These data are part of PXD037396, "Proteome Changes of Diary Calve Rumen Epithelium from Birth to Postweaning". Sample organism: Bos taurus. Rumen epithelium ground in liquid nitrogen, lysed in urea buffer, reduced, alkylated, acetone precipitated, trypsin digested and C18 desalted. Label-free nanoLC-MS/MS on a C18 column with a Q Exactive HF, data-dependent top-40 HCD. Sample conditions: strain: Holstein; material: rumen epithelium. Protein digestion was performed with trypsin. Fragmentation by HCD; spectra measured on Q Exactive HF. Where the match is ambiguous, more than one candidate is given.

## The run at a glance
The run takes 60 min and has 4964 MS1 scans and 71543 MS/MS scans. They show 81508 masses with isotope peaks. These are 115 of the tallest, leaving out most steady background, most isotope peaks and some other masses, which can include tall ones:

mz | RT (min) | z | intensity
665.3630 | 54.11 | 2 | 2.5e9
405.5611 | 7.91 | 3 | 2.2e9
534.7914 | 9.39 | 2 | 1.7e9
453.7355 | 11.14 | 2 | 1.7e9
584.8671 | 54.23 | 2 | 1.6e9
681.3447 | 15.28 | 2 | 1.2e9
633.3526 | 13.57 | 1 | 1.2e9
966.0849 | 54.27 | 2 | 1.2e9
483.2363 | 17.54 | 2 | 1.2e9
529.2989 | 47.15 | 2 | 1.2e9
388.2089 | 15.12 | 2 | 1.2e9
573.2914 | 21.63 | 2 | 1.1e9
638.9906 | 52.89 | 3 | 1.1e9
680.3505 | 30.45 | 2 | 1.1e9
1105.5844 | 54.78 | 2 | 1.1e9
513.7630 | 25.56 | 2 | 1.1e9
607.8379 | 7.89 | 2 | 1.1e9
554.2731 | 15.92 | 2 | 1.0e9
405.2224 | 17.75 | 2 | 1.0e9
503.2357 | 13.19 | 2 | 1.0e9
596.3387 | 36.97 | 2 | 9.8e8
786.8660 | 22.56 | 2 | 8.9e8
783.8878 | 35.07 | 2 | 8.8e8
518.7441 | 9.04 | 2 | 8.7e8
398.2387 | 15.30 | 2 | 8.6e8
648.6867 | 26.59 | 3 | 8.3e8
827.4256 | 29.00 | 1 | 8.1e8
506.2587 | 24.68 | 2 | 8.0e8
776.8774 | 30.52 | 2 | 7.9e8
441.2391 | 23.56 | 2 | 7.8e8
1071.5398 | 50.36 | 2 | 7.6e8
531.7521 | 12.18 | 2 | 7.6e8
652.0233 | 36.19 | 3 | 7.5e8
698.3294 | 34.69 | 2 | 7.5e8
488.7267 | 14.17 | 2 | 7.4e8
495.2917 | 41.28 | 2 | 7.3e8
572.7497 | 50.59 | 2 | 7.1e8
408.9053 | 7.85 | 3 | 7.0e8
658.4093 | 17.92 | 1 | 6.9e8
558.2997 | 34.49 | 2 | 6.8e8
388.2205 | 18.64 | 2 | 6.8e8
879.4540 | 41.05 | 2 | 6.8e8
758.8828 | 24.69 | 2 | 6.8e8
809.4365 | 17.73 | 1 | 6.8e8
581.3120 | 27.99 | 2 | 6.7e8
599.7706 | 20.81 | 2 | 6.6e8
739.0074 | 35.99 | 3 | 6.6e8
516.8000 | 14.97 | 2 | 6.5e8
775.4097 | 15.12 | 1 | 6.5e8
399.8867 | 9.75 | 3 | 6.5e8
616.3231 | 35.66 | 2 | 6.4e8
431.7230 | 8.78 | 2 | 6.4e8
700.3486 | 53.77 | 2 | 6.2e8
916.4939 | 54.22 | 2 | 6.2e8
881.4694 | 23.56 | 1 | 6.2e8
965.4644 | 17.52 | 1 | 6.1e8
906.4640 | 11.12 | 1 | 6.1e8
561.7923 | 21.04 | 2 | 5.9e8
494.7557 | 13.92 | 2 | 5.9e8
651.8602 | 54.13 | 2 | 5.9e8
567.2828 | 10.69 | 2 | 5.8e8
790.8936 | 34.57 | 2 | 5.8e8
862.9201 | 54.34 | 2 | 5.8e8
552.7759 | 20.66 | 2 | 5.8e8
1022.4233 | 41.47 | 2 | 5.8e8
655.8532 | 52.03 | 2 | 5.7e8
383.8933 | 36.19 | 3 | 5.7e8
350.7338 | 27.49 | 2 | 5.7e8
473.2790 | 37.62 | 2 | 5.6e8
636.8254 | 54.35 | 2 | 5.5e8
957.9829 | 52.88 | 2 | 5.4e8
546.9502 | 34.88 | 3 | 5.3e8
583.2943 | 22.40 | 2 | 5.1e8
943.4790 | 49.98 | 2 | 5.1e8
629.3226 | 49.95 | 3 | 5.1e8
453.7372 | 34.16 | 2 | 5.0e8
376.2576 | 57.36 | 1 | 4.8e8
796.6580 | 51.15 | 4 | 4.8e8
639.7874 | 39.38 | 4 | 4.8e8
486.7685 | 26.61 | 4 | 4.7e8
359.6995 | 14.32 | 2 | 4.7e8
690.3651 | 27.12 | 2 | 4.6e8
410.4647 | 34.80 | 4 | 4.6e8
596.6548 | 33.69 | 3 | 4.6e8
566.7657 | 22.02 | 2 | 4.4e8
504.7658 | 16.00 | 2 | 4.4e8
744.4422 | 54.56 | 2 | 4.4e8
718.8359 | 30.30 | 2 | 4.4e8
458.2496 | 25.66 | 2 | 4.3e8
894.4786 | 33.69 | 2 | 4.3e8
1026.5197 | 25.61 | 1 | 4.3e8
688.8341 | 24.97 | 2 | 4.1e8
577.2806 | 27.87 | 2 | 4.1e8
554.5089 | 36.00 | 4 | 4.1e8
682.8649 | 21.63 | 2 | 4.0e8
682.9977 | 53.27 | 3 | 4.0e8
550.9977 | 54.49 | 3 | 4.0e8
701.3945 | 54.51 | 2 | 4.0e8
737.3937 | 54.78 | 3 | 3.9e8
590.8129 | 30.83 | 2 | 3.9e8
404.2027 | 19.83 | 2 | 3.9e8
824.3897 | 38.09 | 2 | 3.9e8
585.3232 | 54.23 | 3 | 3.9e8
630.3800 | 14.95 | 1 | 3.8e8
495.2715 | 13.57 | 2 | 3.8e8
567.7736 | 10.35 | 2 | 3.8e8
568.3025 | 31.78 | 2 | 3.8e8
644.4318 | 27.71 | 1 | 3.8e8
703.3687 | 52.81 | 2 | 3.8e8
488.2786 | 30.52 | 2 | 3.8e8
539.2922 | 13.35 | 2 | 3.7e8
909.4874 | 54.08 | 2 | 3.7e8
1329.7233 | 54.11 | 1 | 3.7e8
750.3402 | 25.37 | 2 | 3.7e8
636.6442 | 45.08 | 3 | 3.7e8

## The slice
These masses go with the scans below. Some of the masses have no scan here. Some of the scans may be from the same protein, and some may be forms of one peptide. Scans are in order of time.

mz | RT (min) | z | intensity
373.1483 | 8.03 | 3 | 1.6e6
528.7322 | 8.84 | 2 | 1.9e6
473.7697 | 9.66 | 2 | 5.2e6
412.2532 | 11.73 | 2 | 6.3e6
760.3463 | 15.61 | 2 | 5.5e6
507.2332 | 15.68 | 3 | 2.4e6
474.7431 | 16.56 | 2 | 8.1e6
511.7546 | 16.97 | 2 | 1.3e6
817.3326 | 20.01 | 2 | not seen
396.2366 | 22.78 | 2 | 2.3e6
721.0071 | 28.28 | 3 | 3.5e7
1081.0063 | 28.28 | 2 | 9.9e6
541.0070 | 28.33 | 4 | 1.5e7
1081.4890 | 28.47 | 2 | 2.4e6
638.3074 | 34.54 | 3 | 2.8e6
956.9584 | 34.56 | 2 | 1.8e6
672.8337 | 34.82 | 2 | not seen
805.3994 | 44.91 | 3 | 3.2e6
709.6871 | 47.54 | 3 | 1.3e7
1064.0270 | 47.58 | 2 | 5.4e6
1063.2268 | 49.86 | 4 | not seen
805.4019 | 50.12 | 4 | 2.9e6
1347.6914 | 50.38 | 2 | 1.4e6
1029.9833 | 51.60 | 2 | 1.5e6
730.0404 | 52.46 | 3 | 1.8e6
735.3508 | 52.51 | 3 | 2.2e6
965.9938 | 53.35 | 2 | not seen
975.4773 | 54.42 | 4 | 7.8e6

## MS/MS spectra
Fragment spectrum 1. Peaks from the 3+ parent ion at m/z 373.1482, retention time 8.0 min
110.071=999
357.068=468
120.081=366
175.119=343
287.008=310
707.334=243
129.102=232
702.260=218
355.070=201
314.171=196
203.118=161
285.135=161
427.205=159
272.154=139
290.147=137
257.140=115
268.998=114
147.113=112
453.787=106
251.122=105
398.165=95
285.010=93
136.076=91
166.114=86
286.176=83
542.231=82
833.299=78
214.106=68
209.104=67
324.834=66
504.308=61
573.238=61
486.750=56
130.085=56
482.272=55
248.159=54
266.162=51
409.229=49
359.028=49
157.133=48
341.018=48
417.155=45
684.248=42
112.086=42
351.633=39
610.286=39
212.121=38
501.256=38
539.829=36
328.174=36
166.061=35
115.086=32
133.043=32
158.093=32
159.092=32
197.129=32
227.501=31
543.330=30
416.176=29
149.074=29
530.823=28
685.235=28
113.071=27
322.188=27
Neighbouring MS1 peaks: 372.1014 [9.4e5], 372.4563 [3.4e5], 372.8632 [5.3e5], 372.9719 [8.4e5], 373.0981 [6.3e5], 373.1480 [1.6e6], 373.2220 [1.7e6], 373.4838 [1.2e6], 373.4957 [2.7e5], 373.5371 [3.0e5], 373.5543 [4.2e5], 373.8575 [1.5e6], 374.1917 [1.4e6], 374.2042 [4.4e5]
Explained peaks: 175.119 -> y1 +R, 290.147 -> y2 +D, 427.205 -> y3 +H, 214.106 -> y3^2+, 542.231 -> y4 +D, 702.260 -> y5 +C(cam), 351.633 -> y5^2+, 833.299 -> y6 +M, 417.155 -> y6^2+, 285.135 -> b2 +HF, 416.176 -> b3 +M, 158.093 -> y1-NH3, 684.248 -> y5-H2O, 685.235 -> y5-NH3, 398.165 -> b3-H2O, 257.140 -> a2, 110.071 -> imm H, 112.086 -> imm R-NH3, 120.081 -> imm F, 133.043 -> imm C(cam)
First choice: HFMC(cam)DHDR
Conf.: near certain
Lower-ranked matches: n/a
From: Prolow-density lipoprotein receptor-related protein 1 (LRP1, E1BGJ0)

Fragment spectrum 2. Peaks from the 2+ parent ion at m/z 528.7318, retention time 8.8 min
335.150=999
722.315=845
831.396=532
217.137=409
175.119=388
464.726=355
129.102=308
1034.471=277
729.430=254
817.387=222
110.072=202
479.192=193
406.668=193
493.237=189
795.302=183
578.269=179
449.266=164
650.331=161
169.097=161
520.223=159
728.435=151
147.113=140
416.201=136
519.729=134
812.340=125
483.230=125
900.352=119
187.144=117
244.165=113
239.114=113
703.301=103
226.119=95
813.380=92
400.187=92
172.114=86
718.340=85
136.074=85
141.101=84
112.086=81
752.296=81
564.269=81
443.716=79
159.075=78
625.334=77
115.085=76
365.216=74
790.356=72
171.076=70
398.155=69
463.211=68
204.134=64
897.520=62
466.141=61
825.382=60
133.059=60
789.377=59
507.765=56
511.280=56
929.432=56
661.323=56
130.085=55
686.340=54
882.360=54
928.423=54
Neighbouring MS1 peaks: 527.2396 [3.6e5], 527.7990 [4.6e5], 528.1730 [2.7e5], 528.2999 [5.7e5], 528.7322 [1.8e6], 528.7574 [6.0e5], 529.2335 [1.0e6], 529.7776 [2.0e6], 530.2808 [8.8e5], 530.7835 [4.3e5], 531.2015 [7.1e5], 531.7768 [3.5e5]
Explained peaks: 175.119 -> y1 +R, 335.150 -> y2 +C(cam), 578.269 -> y4 +KD, 812.340 -> y6 +PD(na), 406.668 -> y6^2+, 463.211 -> y7^2+ +L, 479.192 -> b4, 722.315 -> b6 +KD, 882.360 -> b7 +C(cam), 795.302 -> y6-NH3, 398.155 -> y6-NH3^2+, 217.137 -> a2, 519.729 -> parent-H2O^2+, 520.223 -> parent-NH3^2+, 112.086 -> imm R-NH3
First choice: MLPDKDC(cam)R and a sodium ion in place of a proton (+21.982 Da), position not fixed by the fragments
Conf.: very likely
Lower-ranked matches: n/a
From: Cofilin-1 (CFL1, Q5E9F7)

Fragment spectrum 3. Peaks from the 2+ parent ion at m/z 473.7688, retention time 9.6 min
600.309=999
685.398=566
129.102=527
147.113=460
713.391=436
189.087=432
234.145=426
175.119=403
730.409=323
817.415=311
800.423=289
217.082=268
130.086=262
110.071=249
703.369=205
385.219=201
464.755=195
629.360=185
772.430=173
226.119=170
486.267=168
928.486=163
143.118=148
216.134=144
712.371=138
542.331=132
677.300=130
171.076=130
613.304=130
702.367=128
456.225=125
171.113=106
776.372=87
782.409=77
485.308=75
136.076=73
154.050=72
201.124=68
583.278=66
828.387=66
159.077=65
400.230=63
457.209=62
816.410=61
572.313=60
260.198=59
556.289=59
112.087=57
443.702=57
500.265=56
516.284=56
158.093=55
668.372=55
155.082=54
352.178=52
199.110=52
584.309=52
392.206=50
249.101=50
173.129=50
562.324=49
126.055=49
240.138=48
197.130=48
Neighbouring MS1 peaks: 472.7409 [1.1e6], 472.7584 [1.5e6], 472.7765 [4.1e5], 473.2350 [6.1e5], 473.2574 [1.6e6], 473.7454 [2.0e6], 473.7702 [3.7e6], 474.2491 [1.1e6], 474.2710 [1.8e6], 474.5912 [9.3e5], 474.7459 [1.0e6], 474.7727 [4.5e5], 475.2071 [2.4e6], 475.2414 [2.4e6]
Explained peaks: 147.113 -> y1 +K, 234.145 -> y2 +S, 562.324 -> y5 +TNL, 385.219 -> b3 +RID, 486.267 -> b4 +T, 600.309 -> b5 +N, 713.391 -> b6 +L, 800.423 -> b7 +S, 129.102 -> y1-H2O, 130.086 -> y1-NH3, 216.134 -> y2-H2O, 772.430 -> y7-H2O, 583.278 -> b5-NH3, 782.409 -> b7-H2O, 392.206 -> b7-NH3^2+, 572.313 -> a5, 685.398 -> a6, 112.087 -> imm R-NH3
First choice: RIDTNLSK
Conf.: near certain
Lower-ranked matches: n/a
From: Succinate dehydrogenase [ubiquinone] iron-sulfur subunit, mitochondrial (SDHB, Q3T189)

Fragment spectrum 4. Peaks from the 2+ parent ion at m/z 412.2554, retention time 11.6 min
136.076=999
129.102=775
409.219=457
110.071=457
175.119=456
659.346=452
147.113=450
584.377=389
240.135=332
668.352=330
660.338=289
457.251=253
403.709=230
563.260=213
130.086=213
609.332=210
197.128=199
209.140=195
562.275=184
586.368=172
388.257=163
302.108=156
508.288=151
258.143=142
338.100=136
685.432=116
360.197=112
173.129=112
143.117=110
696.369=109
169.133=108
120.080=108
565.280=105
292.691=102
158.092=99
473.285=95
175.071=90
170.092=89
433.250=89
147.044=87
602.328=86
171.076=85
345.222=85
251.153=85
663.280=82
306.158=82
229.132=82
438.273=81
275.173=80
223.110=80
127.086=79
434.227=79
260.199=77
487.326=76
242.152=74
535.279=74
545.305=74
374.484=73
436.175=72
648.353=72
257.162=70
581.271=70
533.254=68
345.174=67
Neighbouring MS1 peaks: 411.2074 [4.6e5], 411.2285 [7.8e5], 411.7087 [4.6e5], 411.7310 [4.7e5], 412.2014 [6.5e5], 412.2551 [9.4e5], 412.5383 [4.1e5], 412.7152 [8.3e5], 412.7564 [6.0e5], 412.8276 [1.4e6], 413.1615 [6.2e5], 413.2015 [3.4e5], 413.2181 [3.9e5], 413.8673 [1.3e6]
Explained peaks: 147.113 -> y1 +K, 275.173 -> y2 +Q, 388.257 -> y3 +L, 487.326 -> y4 +V, 584.377 -> y5 +P, 292.691 -> y5^2+, 240.135 -> b2 +(pyro)-QK, 129.102 -> y1-H2O, 130.086 -> y1-NH3, 257.162 -> y2-H2O, 258.143 -> y2-NH3, 223.110 -> b2-NH3
First choice: (pyro)-QKPVLQK
Conf.: near certain
Lower-ranked matches: n/a
From: 2-oxoglutarate dehydrogenase complex component E1 (OGDH, Q148N0)
Likely co-fragmented peptide: QSTVSFR, 2+, precursor 412.72. Ions: 175.119 -> y1, 409.219 -> y3, 508.288 -> y4, 609.332 -> y5, 696.369 -> y6

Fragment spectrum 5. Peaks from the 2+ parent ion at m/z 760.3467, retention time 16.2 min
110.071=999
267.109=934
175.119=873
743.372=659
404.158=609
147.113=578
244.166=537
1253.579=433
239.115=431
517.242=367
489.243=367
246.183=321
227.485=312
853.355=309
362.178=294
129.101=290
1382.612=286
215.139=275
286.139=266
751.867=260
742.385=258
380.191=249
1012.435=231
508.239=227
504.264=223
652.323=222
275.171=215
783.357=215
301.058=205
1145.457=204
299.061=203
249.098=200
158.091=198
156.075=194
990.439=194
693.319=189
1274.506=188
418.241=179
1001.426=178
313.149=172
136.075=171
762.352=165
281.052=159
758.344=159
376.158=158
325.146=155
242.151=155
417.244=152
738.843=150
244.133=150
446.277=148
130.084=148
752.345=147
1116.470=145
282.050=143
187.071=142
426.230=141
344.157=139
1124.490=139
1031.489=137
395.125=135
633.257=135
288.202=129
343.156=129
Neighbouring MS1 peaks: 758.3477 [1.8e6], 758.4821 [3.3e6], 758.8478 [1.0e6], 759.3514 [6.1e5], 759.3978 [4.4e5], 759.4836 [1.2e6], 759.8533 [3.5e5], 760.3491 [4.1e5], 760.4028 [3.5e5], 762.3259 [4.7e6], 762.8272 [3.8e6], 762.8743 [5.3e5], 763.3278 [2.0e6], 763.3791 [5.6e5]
Explained peaks: 147.113 -> y1 +K, 246.183 -> y2 +V, 504.264 -> y4 +EE, 1012.435 -> y8, 1253.579 -> y10 +LQ, 1382.612 -> y11 +E, 267.109 -> b2 +HE, 380.191 -> b3 +L, 693.319 -> b6 +QAN, 853.355 -> b7 +C(cam), 1145.457 -> b9 +YE, 1274.506 -> b10 +E, 129.101 -> y1-H2O, 130.084 -> y1-NH3, 249.098 -> b2-H2O, 362.178 -> b3-H2O, 239.115 -> a2, 110.071 -> imm H, 136.075 -> imm Y
First choice: HELQANC(cam)YEEVK
Conf.: near certain
Lower-ranked matches: n/a
From: Cofilin-1 (CFL1, Q5E9F7)

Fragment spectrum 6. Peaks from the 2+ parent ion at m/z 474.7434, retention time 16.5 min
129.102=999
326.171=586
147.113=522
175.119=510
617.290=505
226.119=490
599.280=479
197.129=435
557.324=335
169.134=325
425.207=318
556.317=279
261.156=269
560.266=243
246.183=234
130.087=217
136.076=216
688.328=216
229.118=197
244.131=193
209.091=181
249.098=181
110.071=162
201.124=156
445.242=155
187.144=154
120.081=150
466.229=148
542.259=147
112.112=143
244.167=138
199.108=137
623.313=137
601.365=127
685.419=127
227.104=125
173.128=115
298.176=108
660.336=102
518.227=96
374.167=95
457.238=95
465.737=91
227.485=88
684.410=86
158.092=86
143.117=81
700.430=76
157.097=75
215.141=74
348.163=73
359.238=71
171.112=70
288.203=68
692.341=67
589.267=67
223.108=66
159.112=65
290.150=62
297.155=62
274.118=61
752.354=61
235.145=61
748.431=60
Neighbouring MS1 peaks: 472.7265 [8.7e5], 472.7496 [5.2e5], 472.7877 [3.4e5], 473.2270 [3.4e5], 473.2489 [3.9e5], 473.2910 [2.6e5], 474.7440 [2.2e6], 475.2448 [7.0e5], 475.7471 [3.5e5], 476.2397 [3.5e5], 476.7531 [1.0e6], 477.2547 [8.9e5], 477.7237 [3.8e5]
Explained peaks: 147.113 -> y1 +K, 623.313 -> y5, 229.118 -> b2 +DL, 326.171 -> b3 +P, 617.290 -> b5 +QY, 129.102 -> y1-H2O, 130.087 -> y1-NH3, 599.280 -> b5-H2O, 201.124 -> a2, 298.176 -> a3, 465.737 -> parent-H2O^2+, 466.229 -> parent-NH3^2+, 136.076 -> imm Y
First choice: DLPQYGQK
Conf.: toss-up
Lower-ranked matches: n/a
From: Suppressor of cancer cell invasion (SCAI, A0A3Q1M5I0), if the peptide is right

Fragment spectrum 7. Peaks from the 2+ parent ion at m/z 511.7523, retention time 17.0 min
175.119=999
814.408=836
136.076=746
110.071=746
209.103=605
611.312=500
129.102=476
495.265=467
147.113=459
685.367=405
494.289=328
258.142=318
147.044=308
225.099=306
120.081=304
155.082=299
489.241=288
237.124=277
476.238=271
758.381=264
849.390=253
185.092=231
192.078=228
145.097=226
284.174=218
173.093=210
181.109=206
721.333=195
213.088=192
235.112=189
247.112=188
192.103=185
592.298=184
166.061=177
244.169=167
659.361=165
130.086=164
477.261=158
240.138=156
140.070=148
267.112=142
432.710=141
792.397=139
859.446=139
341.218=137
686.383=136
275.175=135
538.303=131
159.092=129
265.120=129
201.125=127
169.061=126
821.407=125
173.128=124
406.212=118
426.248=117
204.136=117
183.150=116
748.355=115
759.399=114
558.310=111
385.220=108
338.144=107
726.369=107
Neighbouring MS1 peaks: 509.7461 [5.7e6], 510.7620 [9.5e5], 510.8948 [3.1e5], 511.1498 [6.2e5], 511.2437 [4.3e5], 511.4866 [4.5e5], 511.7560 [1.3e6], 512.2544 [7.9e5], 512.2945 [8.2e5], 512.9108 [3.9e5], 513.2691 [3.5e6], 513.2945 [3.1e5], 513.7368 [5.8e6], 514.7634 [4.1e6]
Explained peaks: 147.113 -> y1 +K, 284.174 -> y2 +H, 611.312 -> y5 +PTE, 758.381 -> y6 +F, 859.446 -> y7 +T, 265.120 -> b2 +YT, 129.102 -> y1-H2O, 130.086 -> y1-NH3, 247.112 -> b2-H2O, 721.333 -> b6-H2O, 237.124 -> a2, 110.071 -> imm H, 120.081 -> imm F, 136.076 -> imm Y
First choice: YTFPTEHK
Conf.: near certain
Lower-ranked matches: n/a
From: Guanine deaminase (GDA, A0AAA9S969)

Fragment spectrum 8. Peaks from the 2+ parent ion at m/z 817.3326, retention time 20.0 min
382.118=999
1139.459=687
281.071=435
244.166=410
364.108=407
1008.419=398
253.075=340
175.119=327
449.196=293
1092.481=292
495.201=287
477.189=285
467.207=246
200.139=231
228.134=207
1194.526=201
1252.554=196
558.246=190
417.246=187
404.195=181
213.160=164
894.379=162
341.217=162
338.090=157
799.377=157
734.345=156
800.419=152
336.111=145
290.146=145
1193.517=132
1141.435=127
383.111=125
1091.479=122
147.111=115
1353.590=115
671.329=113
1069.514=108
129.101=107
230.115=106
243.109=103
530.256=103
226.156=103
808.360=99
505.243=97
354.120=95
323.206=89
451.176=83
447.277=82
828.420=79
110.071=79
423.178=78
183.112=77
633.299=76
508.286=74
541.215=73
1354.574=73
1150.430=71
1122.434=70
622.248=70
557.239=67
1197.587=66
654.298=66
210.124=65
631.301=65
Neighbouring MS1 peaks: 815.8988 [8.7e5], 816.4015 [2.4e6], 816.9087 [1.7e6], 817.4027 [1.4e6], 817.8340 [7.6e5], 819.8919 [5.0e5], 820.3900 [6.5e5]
Explained peaks: 147.111 -> y1 +K, 244.166 -> y2 +P, 404.195 -> y3 +C(cam), 505.243 -> y4 +T, 633.299 -> y5 +Q, 734.345 -> y6 +T, 894.379 -> y7 +C(cam), 1008.419 -> y8 +N, 1139.459 -> y9 +M, 1252.554 -> y10 +I, 1353.590 -> y11 +T, 281.071 -> b2 +C(pyrocam)H, 382.118 -> b3 +T, 495.201 -> b4 +I, 129.101 -> y1-H2O, 226.156 -> y2-H2O, 1122.434 -> y9-NH3, 364.108 -> b3-H2O, 477.189 -> b4-H2O, 253.075 -> a2, 354.120 -> a3, 467.207 -> a4, 230.115 -> int(TQ), 110.071 -> imm H
First choice: C(pyrocam)HTIMNC(cam)TQTC(cam)PK
Conf.: likely
Lower-ranked matches: n/a
From: Succinate dehydrogenase [ubiquinone] iron-sulfur subunit, mitochondrial (SDHB, Q3T189), if the peptide is right

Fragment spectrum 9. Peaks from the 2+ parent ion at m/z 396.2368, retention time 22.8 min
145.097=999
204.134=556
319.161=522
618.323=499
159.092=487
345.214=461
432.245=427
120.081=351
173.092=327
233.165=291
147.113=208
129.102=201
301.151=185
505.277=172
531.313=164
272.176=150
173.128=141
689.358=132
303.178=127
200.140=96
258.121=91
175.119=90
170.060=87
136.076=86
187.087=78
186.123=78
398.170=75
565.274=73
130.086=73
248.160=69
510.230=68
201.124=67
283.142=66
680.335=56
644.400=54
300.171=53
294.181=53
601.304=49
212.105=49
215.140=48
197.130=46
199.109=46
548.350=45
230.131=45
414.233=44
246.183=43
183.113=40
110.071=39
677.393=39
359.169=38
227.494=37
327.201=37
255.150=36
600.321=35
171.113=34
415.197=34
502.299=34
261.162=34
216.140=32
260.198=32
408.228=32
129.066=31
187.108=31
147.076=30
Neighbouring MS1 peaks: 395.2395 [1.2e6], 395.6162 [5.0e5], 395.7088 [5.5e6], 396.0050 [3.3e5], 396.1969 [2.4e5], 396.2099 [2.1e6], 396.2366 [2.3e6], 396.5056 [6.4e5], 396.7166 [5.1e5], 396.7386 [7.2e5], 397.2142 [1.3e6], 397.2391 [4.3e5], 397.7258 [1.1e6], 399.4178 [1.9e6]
Explained peaks: 147.113 -> y1 +K, 248.160 -> y2 +T, 345.214 -> y3 +P, 531.313 -> y5 +SV, 644.400 -> y6 +I, 261.162 -> b2 +FI, 129.102 -> y1-H2O, 130.086 -> y1-NH3, 327.201 -> y3-H2O, 233.165 -> a2, 120.081 -> imm F
First choice: FISVPTK
Conf.: very likely
Lower-ranked matches: FIVSPTK, long shot
Two adjacent residues could be the other way round.
From: Procollagen galactosyltransferase 1 (COLGALT1, A5PK45)

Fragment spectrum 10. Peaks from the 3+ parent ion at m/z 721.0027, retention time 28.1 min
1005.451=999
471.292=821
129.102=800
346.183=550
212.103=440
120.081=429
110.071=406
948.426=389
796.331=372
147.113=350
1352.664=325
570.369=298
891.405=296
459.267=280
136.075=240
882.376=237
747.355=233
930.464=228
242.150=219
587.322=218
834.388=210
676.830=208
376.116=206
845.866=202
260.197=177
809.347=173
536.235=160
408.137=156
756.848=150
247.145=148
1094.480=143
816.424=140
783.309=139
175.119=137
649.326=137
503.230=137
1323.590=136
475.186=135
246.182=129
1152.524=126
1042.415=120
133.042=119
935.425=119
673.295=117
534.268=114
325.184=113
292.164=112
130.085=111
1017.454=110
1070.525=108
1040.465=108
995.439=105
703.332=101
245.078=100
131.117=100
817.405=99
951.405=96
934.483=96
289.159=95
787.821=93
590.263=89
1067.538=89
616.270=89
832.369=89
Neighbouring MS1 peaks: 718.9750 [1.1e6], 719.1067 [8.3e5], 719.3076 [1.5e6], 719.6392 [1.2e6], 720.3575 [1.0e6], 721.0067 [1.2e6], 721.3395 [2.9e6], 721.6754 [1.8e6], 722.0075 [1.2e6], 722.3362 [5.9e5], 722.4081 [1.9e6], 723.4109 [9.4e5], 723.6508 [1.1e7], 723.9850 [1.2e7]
Explained peaks: 147.113 -> y1 +K, 260.197 -> y2 +I, 471.292 -> y4 +PN, 570.369 -> y5 +V, 816.424 -> y7 +MD, 930.464 -> y8 +N, 1067.538 -> y9 +H, 534.268 -> y9^2+, 1352.664 -> y12 +PST, 676.830 -> y12^2+, 756.848 -> y13^2+ +C(cam), 935.425 -> y16^2+ +EDI, 292.164 -> b2 +KY, 536.235 -> b4 +ED, 649.326 -> b5 +I, 809.347 -> b6 +C(cam), 1094.480 -> b9 +PST, 616.270 -> b10^2+ +H, 673.295 -> b11^2+ +N, 796.331 -> b13^2+ +MD, 845.866 -> b14^2+ +V, 951.405 -> b16^2+ +PN, 129.102 -> y1-H2O, 130.085 -> y1-NH3, 787.821 -> b13-NH3^2+, 325.184 -> int(PNI), 408.137 -> int(YED), 110.071 -> imm H, 133.042 -> imm C(cam), 136.075 -> imm Y
First choice: KYEDIC(cam)PSTHNMDVPNIK
Conf.: near certain
Lower-ranked matches: n/a
From: Eukaryotic translation initiation factor 5A-1 (EIF5A, Q6EWQ7)

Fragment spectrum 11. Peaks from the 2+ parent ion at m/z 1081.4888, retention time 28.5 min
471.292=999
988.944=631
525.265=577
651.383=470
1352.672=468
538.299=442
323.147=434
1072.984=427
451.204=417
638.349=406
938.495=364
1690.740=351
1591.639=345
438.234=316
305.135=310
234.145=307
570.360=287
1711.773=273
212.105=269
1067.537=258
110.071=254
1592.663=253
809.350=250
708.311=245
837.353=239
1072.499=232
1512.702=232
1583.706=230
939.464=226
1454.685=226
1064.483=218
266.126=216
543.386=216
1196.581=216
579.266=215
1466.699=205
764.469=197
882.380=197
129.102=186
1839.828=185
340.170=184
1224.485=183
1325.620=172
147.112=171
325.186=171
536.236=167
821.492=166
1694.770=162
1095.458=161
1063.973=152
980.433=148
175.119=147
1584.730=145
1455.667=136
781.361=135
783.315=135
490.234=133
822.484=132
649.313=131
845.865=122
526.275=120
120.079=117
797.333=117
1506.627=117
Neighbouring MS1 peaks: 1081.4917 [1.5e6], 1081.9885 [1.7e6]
Explained peaks: 147.112 -> y1 +K, 471.292 -> y4 +PNI, 570.360 -> y5 +V, 1067.537 -> y9, 1352.672 -> y12 +PST, 1512.702 -> y13 +C(cam), 536.236 -> b4, 649.313 -> b5 +I, 809.350 -> b6 +C(cam), 1591.639 -> b13, 1690.740 -> b14 +V, 845.865 -> b14^2+, 129.102 -> y1-H2O, 525.265 -> y9-H2O^2+, 837.353 -> b14-NH3^2+, 781.361 -> a6, 1072.499 -> parent-NH3^2+, 325.186 -> int(PNI), 110.071 -> imm H
First choice: KYEDIC(cam)PSTHNMDVPNIK as its M+1 isotope
Conf.: toss-up
Lower-ranked matches: n/a
From: Eukaryotic translation initiation factor 5A-1 (EIF5A, Q6EWQ7), if the peptide is right

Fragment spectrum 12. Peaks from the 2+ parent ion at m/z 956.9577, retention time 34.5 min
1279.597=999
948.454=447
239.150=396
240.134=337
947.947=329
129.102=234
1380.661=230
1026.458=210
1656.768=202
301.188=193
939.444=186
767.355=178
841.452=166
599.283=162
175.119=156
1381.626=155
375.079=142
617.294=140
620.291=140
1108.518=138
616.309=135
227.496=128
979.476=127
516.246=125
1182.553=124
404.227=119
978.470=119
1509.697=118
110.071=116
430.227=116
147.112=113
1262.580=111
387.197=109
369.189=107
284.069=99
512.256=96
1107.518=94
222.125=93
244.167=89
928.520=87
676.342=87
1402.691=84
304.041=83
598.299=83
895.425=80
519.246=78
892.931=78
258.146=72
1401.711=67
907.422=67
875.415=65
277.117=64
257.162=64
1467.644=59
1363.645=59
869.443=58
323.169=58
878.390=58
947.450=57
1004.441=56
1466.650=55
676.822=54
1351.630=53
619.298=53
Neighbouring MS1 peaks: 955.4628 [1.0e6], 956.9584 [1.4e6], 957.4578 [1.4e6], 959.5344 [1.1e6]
Explained peaks: 147.112 -> y1 +K, 519.246 -> y4 +NEE, 620.291 -> y5 +T, 767.355 -> y6 +F, 895.425 -> y7 +Q, 1026.458 -> y8 +M, 1182.553 -> y10 +GV, 1279.597 -> y11 +P, 1380.661 -> y12 +T, 1509.697 -> y13 +E, 1656.768 -> y14 +F, 892.931 -> y15^2+ +K, 257.162 -> b2 +QK, 404.227 -> b3 +F, 129.102 -> y1-H2O, 258.146 -> y2-H2O, 878.390 -> y7-NH3, 1107.518 -> y9-H2O, 1108.518 -> y9-NH3, 1262.580 -> y11-NH3, 1363.645 -> y12-NH3, 239.150 -> b2-H2O, 240.134 -> b2-NH3, 387.197 -> b3-NH3, 516.246 -> b4-NH3, 616.309 -> b5-H2O, 617.294 -> b5-NH3, 869.443 -> b8-H2O, 947.947 -> parent-H2O^2+, 948.454 -> parent-NH3^2+, 277.117 -> int(FE)
First choice: QKFETPGVMQFTNEEK
Conf.: near certain
Lower-ranked matches: n/a
From: 2-oxoglutarate dehydrogenase complex component E1 (OGDH, Q148N0)

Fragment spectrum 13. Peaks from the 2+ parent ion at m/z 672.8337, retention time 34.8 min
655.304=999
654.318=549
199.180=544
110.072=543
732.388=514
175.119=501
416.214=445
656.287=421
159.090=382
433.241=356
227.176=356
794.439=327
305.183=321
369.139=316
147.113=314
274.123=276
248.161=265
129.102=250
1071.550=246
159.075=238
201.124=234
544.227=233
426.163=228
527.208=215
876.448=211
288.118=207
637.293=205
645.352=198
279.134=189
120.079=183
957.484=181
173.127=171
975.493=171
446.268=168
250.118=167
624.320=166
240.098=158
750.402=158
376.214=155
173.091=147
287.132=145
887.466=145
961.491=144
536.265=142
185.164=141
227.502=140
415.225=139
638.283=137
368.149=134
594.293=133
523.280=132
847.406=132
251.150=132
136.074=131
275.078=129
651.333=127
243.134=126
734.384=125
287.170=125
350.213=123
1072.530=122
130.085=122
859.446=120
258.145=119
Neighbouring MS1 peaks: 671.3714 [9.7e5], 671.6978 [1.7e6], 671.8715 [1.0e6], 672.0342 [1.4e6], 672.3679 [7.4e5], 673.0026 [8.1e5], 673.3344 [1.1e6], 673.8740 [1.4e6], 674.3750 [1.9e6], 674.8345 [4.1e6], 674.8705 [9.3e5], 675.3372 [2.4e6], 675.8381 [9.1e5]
Explained peaks: 147.113 -> y1 +K, 376.214 -> y3 +TQ, 523.280 -> y4 +F, 794.439 -> y7 +GLT, 1071.550 -> y9 +NY, 274.123 -> b2 +IC(cam), 129.102 -> y1-H2O, 130.085 -> y1-NH3, 258.145 -> y2-NH3, 120.079 -> imm F, 136.074 -> imm Y
First choice: IC(cam)NYGLTFTQK
Conf.: very likely
Lower-ranked matches: n/a
From: Non-selective voltage-gated ion channel VDAC3 (VDAC3, Q9MZ13)

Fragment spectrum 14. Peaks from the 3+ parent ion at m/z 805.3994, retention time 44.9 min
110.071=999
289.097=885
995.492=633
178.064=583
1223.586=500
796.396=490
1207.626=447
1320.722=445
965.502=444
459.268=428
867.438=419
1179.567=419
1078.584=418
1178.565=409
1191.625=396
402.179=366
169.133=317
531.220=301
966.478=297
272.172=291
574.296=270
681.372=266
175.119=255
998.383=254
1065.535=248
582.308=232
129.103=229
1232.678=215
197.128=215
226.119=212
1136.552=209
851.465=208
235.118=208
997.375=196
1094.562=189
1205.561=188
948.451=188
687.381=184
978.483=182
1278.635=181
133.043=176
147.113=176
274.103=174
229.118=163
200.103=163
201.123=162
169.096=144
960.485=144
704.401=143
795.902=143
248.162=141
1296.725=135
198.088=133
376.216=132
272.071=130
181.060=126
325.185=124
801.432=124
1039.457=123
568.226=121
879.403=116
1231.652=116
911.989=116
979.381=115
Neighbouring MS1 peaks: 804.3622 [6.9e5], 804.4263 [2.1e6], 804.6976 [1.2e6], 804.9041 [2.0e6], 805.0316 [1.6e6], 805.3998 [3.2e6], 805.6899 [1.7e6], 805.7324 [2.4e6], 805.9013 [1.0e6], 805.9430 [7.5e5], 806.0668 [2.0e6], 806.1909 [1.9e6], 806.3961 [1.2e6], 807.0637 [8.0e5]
Explained peaks: 175.119 -> y1 +R, 272.172 -> y2 +P, 582.308 -> y4 +YF, 681.372 -> y5 +V, 796.396 -> y6 +D, 867.438 -> y7 +A, 995.492 -> y8 +Q, 1094.562 -> y9 +V, 1191.625 -> y10 +P, 1278.635 -> y11 +S, 229.118 -> b2 +LD, 879.403 -> b8, 1136.552 -> b11 +SLG, 1223.586 -> b12 +S, 978.483 -> y8-NH3, 1205.561 -> b12-H2O, 201.123 -> a2, 325.185 -> int(PVQ), 110.071 -> imm H
First choice: LDDGHLNNSLGSPVQADVYFPR
Conf.: near certain
Lower-ranked matches: n/a
From: Galectin (LGALSL, A0A3Q1MR14)
Likely co-fragmented peptide: C(cam)QLEINFNTLQTK, 2+, precursor 804.91. Ions: 147.113 -> y1, 248.162 -> y2, 289.097 -> b2, 402.179 -> b3, 531.220 -> b4, 851.465 -> y7, 965.502 -> y8, 1078.584 -> y9, 1207.626 -> y10, 1320.722 -> y11

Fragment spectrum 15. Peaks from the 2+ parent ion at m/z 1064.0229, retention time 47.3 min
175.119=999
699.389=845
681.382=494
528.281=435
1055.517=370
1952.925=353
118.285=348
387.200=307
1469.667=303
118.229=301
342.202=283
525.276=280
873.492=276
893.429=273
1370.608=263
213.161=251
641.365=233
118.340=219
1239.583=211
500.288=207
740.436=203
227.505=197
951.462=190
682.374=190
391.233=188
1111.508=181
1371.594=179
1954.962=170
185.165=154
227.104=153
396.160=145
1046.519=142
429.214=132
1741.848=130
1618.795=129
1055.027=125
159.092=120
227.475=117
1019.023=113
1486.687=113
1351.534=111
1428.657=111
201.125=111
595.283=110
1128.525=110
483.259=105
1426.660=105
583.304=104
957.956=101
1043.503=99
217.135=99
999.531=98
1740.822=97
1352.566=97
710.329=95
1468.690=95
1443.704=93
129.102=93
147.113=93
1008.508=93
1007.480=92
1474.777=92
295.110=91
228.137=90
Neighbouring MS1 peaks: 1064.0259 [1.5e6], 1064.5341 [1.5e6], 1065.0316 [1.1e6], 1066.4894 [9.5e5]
Explained peaks: 175.119 -> y1 +R, 387.200 -> y3 +PD, 699.389 -> y6 +VGR, 1128.525 -> y10, 1486.687 -> y13 +VMQ, 893.429 -> y15^2+ +WI, 957.956 -> y16^2+ +E, 1007.480 -> y17^2+ +V, 213.161 -> b2 +LV, 342.202 -> b3 +E, 528.281 -> b4 +W, 641.365 -> b5 +I, 740.436 -> b6 +V, 999.531 -> b8 +MQ, 1428.657 -> b12, 1740.822 -> b15 +VGR, 1952.925 -> b17 +PD, 583.304 -> y5-NH3, 681.382 -> y6-H2O, 682.374 -> y6-NH3, 951.462 -> y9-NH3, 1111.508 -> y10-NH3, 1370.608 -> y12-NH3, 1468.690 -> y13-H2O, 1469.667 -> y13-NH3, 185.165 -> a2, 500.288 -> a4, 1055.027 -> parent-H2O^2+, 1055.517 -> parent-NH3^2+, 429.214 -> int(EWI), 525.276 -> int(PDVGR), 159.092 -> imm W
First choice: LVEWIVMQC(cam)GPDVGRPDR
Conf.: near certain
Lower-ranked matches: n/a
From: Transgelin (TAGLN, Q9TS87)

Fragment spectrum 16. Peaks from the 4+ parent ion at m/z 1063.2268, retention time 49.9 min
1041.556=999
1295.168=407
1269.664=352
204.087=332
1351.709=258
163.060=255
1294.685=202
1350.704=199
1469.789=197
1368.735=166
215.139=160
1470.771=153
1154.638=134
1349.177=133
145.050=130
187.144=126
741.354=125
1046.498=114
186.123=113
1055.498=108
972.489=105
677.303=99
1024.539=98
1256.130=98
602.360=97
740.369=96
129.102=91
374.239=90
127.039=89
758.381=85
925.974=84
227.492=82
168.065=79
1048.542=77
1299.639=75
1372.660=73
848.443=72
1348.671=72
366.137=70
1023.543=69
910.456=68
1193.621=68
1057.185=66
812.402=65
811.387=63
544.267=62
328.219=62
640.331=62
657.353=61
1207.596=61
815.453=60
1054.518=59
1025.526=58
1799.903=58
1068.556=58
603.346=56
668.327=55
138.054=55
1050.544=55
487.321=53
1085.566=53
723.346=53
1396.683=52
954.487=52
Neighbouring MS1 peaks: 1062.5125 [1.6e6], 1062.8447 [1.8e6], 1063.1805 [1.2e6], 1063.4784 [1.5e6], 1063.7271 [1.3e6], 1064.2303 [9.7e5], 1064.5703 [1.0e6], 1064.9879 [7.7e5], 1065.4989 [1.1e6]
Explained peaks: none
First choice: unassigned

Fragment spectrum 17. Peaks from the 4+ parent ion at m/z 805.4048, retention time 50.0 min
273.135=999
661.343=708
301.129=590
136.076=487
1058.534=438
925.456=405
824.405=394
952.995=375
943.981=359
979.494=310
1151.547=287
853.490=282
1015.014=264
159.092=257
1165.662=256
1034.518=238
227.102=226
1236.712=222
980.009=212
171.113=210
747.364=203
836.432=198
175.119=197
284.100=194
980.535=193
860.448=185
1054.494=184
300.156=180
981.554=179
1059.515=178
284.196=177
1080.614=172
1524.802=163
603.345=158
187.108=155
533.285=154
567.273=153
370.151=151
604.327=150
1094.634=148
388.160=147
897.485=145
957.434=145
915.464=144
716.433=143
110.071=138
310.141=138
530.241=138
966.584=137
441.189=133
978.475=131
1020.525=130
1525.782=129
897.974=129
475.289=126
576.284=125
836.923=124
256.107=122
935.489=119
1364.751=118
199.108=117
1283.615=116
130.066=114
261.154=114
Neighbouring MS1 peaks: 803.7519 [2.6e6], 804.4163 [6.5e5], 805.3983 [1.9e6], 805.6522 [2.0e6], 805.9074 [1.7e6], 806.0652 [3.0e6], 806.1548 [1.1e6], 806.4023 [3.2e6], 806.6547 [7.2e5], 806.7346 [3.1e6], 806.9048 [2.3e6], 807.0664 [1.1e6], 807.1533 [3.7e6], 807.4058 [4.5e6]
Explained peaks: 175.119 -> y1 +R, 533.285 -> y4 +C(cam)VV, 604.327 -> y5 +A, 661.343 -> y6 +G, 824.405 -> y7 +Y, 925.456 -> y8 +T, 1054.494 -> y9 +E, 1151.547 -> y10 +P, 576.284 -> y10^2+, 171.113 -> b2 +VA, 284.196 -> b3 +L, 747.364 -> b15^2+, 860.448 -> b17^2+ +LI, 952.995 -> b19^2+ +GQ, 1034.518 -> b20^2+ +Y, 567.273 -> y10-H2O^2+, 943.981 -> b19-H2O^2+, 110.071 -> imm H, 136.076 -> imm Y
First choice: VALLGGSHGGFLSC(cam)HLIGQYPETYGAC(cam)VVR
Conf.: very likely
Lower-ranked matches: n/a
From: Acylamino-acid-releasing enzyme (APEH, P80227)
Likely co-fragmented peptide: NWSAAGSAFC(cam)QAAQLHLQLQSK, 3+, precursor 806.06. Ions: 301.129 -> b2, 388.160 -> b3, 475.289 -> y4, 603.345 -> y5, 716.433 -> y6, 853.490 -> y7, 1094.634 -> y9, 1165.662 -> y10

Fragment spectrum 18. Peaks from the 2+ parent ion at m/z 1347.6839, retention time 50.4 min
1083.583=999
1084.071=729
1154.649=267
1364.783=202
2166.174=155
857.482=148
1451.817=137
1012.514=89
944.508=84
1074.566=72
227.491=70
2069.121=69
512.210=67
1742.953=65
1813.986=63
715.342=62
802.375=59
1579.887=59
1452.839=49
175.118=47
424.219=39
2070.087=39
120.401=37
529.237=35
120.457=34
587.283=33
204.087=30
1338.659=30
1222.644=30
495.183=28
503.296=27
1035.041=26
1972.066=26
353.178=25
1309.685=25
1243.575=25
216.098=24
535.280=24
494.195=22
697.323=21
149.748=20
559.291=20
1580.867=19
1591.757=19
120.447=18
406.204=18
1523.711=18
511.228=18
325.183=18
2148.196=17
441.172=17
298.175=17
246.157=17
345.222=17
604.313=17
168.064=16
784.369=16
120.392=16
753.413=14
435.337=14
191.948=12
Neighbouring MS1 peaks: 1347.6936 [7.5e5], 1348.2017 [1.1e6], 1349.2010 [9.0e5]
Explained peaks: 175.118 -> y1 +R, 246.157 -> y2 +A, 345.222 -> y3 +V, 503.296 -> y5 +SA, 857.482 -> y9, 944.508 -> y10 +S, 1154.649 -> y12 +PL, 1364.783 -> y14 +PL, 1451.817 -> y15 +S, 1579.887 -> y16 +Q, 1742.953 -> y17 +Y, 1813.986 -> y18 +A, 1972.066 -> y20 +GT, 2069.121 -> y21 +P, 1035.041 -> y21^2+, 2166.174 -> y22 +P, 1083.583 -> y22^2+, 216.098 -> b2 +NT, 529.237 -> b6, 1243.575 -> b13, 1074.566 -> y22-H2O^2+, 441.172 -> b5-NH3, 511.228 -> b6-H2O, 512.210 -> b6-NH3, 1523.711 -> b16-NH3, 298.175 -> int(SPL), 424.219 -> int(PPGTA), 587.283 -> int(PPGTAY)
First choice: NTNAGAPPGTAYQSPLPLSPGSLSAVAR
Conf.: very likely
Lower-ranked matches: n/a
From: 2-oxoglutarate dehydrogenase complex component E1 (OGDH, Q148N0)

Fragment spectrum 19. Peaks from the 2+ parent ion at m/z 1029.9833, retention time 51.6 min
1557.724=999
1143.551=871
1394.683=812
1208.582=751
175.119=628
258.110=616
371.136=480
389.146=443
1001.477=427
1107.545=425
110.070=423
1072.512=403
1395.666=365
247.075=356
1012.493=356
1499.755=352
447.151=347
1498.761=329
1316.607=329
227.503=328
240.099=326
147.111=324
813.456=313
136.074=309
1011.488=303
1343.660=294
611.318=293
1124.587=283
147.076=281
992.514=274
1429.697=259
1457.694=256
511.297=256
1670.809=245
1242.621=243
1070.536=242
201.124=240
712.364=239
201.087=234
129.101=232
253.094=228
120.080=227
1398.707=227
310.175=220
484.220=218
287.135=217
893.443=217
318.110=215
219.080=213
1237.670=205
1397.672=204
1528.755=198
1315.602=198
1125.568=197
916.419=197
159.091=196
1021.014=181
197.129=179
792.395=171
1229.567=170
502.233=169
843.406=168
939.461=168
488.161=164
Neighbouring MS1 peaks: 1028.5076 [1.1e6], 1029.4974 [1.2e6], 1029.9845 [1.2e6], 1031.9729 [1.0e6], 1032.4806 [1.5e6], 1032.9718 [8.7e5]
Explained peaks: 175.119 -> y1 +R, 792.395 -> y7, 893.443 -> y8 +T, 992.514 -> y9 +V, 1107.545 -> y10 +D, 1208.582 -> y11 +T, 1394.683 -> y12 +W, 1557.724 -> y13 +Y, 1670.809 -> y14 +I, 258.110 -> b2 +EQ, 389.146 -> b3 +M, 502.233 -> b4 +I, 240.099 -> b2-H2O, 371.136 -> b3-H2O, 484.220 -> b4-H2O, 287.135 -> int(TQG), 136.074 -> imm Y, 159.091 -> imm W
First choice: EQMIYWTDVTTQGSMIR
Conf.: near certain
Lower-ranked matches: n/a
From: Prolow-density lipoprotein receptor-related protein 1 (LRP1, E1BGJ0)

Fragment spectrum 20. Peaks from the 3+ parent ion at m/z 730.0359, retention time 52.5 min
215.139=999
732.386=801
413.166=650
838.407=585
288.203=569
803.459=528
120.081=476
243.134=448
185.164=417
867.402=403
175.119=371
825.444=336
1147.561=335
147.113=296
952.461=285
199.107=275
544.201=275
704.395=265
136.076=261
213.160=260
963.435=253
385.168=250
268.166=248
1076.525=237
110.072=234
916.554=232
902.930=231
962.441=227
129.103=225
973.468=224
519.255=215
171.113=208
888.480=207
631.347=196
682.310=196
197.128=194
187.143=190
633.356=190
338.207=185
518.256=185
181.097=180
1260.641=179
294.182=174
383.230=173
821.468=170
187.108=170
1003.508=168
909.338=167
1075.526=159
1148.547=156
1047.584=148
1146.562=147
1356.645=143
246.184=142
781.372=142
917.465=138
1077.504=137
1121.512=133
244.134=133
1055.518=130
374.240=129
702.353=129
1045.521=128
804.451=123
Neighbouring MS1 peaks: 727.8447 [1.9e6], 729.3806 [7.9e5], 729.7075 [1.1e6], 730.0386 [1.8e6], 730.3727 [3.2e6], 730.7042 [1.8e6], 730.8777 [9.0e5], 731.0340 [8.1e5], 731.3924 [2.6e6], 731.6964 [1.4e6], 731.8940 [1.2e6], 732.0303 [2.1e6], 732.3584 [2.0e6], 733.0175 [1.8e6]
Explained peaks: 175.119 -> y1 +R, 288.203 -> y2 +I, 518.256 -> y4 +DD, 631.347 -> y5 +L, 732.386 -> y6 +T, 888.480 -> y8 +GV, 1003.508 -> y9 +D, 213.160 -> b2 +VL, 821.468 -> b8, 1356.645 -> b13, 633.356 -> b6-H2O, 803.459 -> b8-H2O, 185.164 -> a2, 110.072 -> imm H, 120.081 -> imm F, 519.255 -> y4 isotope
First choice: VLIMHGGLFSEDGVTLDDIR as its M+1 isotope
Conf.: very likely
Lower-ranked matches: n/a

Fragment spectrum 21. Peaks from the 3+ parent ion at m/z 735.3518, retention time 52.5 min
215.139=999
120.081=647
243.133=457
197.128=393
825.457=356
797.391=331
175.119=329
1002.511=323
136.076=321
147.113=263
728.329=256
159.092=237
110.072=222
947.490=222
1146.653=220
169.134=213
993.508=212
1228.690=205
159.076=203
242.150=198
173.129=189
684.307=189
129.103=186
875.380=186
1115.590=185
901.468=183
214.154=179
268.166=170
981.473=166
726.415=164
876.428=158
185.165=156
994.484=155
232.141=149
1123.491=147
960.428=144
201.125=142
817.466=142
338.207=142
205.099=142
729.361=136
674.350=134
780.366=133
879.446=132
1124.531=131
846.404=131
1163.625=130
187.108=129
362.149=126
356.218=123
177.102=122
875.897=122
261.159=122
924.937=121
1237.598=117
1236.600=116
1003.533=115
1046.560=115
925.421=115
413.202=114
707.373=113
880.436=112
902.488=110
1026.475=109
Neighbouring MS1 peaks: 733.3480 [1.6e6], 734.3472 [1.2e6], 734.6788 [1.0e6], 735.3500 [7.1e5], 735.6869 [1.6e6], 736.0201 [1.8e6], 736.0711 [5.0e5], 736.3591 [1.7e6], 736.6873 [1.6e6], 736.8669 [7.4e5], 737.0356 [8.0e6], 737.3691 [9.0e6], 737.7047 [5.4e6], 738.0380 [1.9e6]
Explained peaks: 147.113 -> y1 +K, 197.128 -> y3^2+ +FV, 825.457 -> y7, 875.380 -> y16^2+, 924.937 -> y17^2+ +V, 981.473 -> y18^2+ +L, 243.133 -> b2 +EI, 356.218 -> b3 +L, 726.415 -> b7, 129.103 -> y1-H2O, 780.366 -> y14-H2O^2+, 338.207 -> b3-H2O, 215.139 -> a2, 729.361 -> parent-H2O^3+, 120.081 -> imm F, 136.076 -> imm Y
First choice: EILVGDVGQTVDDPYATFVK plus a calcium ion in place of two protons (+37.947 Da), site not determined
Conf.: toss-up
Lower-ranked matches: n/a
From: Cofilin-1 (CFL1, Q5E9F7), if the peptide is right

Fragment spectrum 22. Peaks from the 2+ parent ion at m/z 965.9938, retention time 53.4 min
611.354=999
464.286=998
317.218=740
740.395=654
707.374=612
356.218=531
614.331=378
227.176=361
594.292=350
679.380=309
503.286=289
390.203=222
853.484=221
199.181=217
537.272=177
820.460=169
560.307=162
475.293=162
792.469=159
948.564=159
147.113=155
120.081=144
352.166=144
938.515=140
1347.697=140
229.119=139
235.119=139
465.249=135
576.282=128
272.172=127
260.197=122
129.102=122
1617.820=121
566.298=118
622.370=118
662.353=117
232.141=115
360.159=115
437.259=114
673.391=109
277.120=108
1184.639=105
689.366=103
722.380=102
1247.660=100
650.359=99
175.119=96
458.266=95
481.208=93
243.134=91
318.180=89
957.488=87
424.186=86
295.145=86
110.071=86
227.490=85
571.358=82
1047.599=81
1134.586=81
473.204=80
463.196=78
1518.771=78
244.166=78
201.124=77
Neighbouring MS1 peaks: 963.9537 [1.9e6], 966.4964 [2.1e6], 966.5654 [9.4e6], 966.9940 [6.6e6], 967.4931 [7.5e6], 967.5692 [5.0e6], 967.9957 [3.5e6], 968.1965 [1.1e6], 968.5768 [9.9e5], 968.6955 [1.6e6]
Explained peaks: 147.113 -> y1 +K, 260.197 -> y2 +L, 614.331 -> y5 +PPC(cam), 938.515 -> y8 +PNL, 229.119 -> b2 +DL, 360.159 -> b3 +M, 129.102 -> y1-H2O, 201.124 -> a2, 957.488 -> parent-NH3^2+, 120.081 -> imm F
First choice: DLMVAQFSTPNLPPC(cam)LK
Conf.: likely
Lower-ranked matches: n/a
From: Acylamino-acid-releasing enzyme (APEH, P80227), if the peptide is right

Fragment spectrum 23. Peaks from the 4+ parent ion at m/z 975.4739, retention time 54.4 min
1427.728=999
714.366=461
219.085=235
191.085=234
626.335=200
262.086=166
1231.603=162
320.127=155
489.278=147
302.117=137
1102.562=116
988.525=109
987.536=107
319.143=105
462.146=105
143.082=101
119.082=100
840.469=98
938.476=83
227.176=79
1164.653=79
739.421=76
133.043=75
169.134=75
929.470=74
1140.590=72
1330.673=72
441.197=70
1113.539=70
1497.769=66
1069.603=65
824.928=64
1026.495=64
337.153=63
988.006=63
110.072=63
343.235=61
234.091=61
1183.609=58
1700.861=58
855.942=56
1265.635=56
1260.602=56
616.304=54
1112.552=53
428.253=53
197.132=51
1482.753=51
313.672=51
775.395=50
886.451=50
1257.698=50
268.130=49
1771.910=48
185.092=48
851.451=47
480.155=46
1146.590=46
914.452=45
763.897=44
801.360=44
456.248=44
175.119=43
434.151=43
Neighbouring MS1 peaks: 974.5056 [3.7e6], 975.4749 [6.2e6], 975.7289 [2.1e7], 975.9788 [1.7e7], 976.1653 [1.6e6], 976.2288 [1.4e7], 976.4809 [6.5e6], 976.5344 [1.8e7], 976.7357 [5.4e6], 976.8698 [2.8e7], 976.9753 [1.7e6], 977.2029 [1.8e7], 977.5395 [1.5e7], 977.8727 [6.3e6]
Explained peaks: 175.119 -> y1 +R, 489.278 -> y5, 626.335 -> y6 +H, 313.672 -> y6^2+, 739.421 -> y7 +I, 840.469 -> y8 +T, 987.536 -> y9 +F, 1102.562 -> y10 +D, 1231.603 -> y11 +E, 616.304 -> y11^2+, 1330.673 -> y12 +V, 1427.728 -> y13 +P, 714.366 -> y13^2+, 763.897 -> y14^2+ +V, 1700.861 -> y16 +SS, 1771.910 -> y17 +A, 886.451 -> y17^2+, 1146.590 -> y22^2+, 1482.753 -> y28^2+, 1140.590 -> y33^3+, 320.127 -> b3 +SMT, 480.155 -> b4 +C(cam), 302.117 -> b3-H2O, 462.146 -> b4-H2O, 191.085 -> a2, 185.092 -> int(PS), 227.176 -> int(IL), 234.091 -> int(TC(cam)-CO), 262.086 -> int(TC(cam)), 441.197 -> int(PVED), 456.248 -> int(PSTGL), 110.072 -> imm H, 133.043 -> imm C(cam)
First choice: SMTC(cam)PSTGLTEDILTHIGNVASSVPVEDFTIHGGLSR
Conf.: very likely
Lower-ranked matches: n/a
From: 2-oxoglutarate dehydrogenase complex component E1 (OGDH, Q148N0)

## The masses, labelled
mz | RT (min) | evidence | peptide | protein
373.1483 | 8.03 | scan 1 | HFMC(cam)DHDR | LRP1
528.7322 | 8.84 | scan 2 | MLPDKDC(cam)R and a sodium ion in place of a proton (+21.982 Da), position not fixed by the fragments | CFL1
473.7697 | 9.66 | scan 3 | RIDTNLSK | SDHB
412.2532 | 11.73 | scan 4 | (pyro)-QKPVLQK | OGDH
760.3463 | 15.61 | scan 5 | HELQANC(cam)YEEVK | CFL1
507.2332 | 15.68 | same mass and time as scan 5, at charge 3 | HELQANC(cam)YEEVK | CFL1
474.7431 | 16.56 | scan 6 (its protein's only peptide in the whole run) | DLPQYGQK (only a guess) | SCAI, if the peptide is right (rests on one peptide)
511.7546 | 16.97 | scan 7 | YTFPTEHK | GDA
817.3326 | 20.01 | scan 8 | C(pyrocam)HTIMNC(cam)TQTC(cam)PK (uncertain) | SDHB, if the peptide is right
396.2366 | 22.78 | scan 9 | FISVPTK | COLGALT1
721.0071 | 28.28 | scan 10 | KYEDIC(cam)PSTHNMDVPNIK | EIF5A
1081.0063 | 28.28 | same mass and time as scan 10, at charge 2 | KYEDIC(cam)PSTHNMDVPNIK | EIF5A
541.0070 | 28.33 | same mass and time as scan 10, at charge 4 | KYEDIC(cam)PSTHNMDVPNIK | EIF5A
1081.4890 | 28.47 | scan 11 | KYEDIC(cam)PSTHNMDVPNIK as its M+1 isotope (uncertain) | EIF5A, if the peptide is right
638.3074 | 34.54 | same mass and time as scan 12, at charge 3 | QKFETPGVMQFTNEEK | OGDH
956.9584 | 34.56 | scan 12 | QKFETPGVMQFTNEEK | OGDH
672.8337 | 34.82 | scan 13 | IC(cam)NYGLTFTQK | VDAC3
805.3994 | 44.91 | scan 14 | LDDGHLNNSLGSPVQADVYFPR | LGALSL
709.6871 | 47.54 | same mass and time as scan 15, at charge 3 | LVEWIVMQC(cam)GPDVGRPDR | TAGLN
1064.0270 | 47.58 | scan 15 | LVEWIVMQC(cam)GPDVGRPDR | TAGLN
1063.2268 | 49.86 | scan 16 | no label | -
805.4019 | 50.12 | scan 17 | VALLGGSHGGFLSC(cam)HLIGQYPETYGAC(cam)VVR | APEH
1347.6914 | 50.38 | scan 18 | NTNAGAPPGTAYQSPLPLSPGSLSAVAR | OGDH
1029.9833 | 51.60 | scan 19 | EQMIYWTDVTTQGSMIR | LRP1
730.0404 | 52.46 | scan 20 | VLIMHGGLFSEDGVTLDDIR as its M+1 isotope | -
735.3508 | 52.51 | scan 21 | EILVGDVGQTVDDPYATFVK with a calcium ion in place of two protons (+37.947 Da); the site is not settled (only a guess) | CFL1, if the peptide is right
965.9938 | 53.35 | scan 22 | DLMVAQFSTPNLPPC(cam)LK (uncertain) | APEH, if the peptide is right
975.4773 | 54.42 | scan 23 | SMTC(cam)PSTGLTEDILTHIGNVASSVPVEDFTIHGGLSR | OGDH

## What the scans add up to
- Scans 1 and 19: 2 peptides of Prolow-density lipoprotein receptor-related protein 1 (LRP1, E1BGJ0). These scans cover residues 2834-2841 and 3068-3084 of its 4546 residues.
- Scans 2 and 5: 2 peptides of Cofilin-1 (CFL1, Q5E9F7). These scans cover residues 74-81 and 133-144 of its 166 residues. Scan 21 may belong here too.
- Scans 4, 12, 18 and 23: 4 peptides of 2-oxoglutarate dehydrogenase complex component E1 (OGDH, Q148N0). These scans cover residues 82-109, 236-251, 533-539 and 601-637 of its 1023 residues.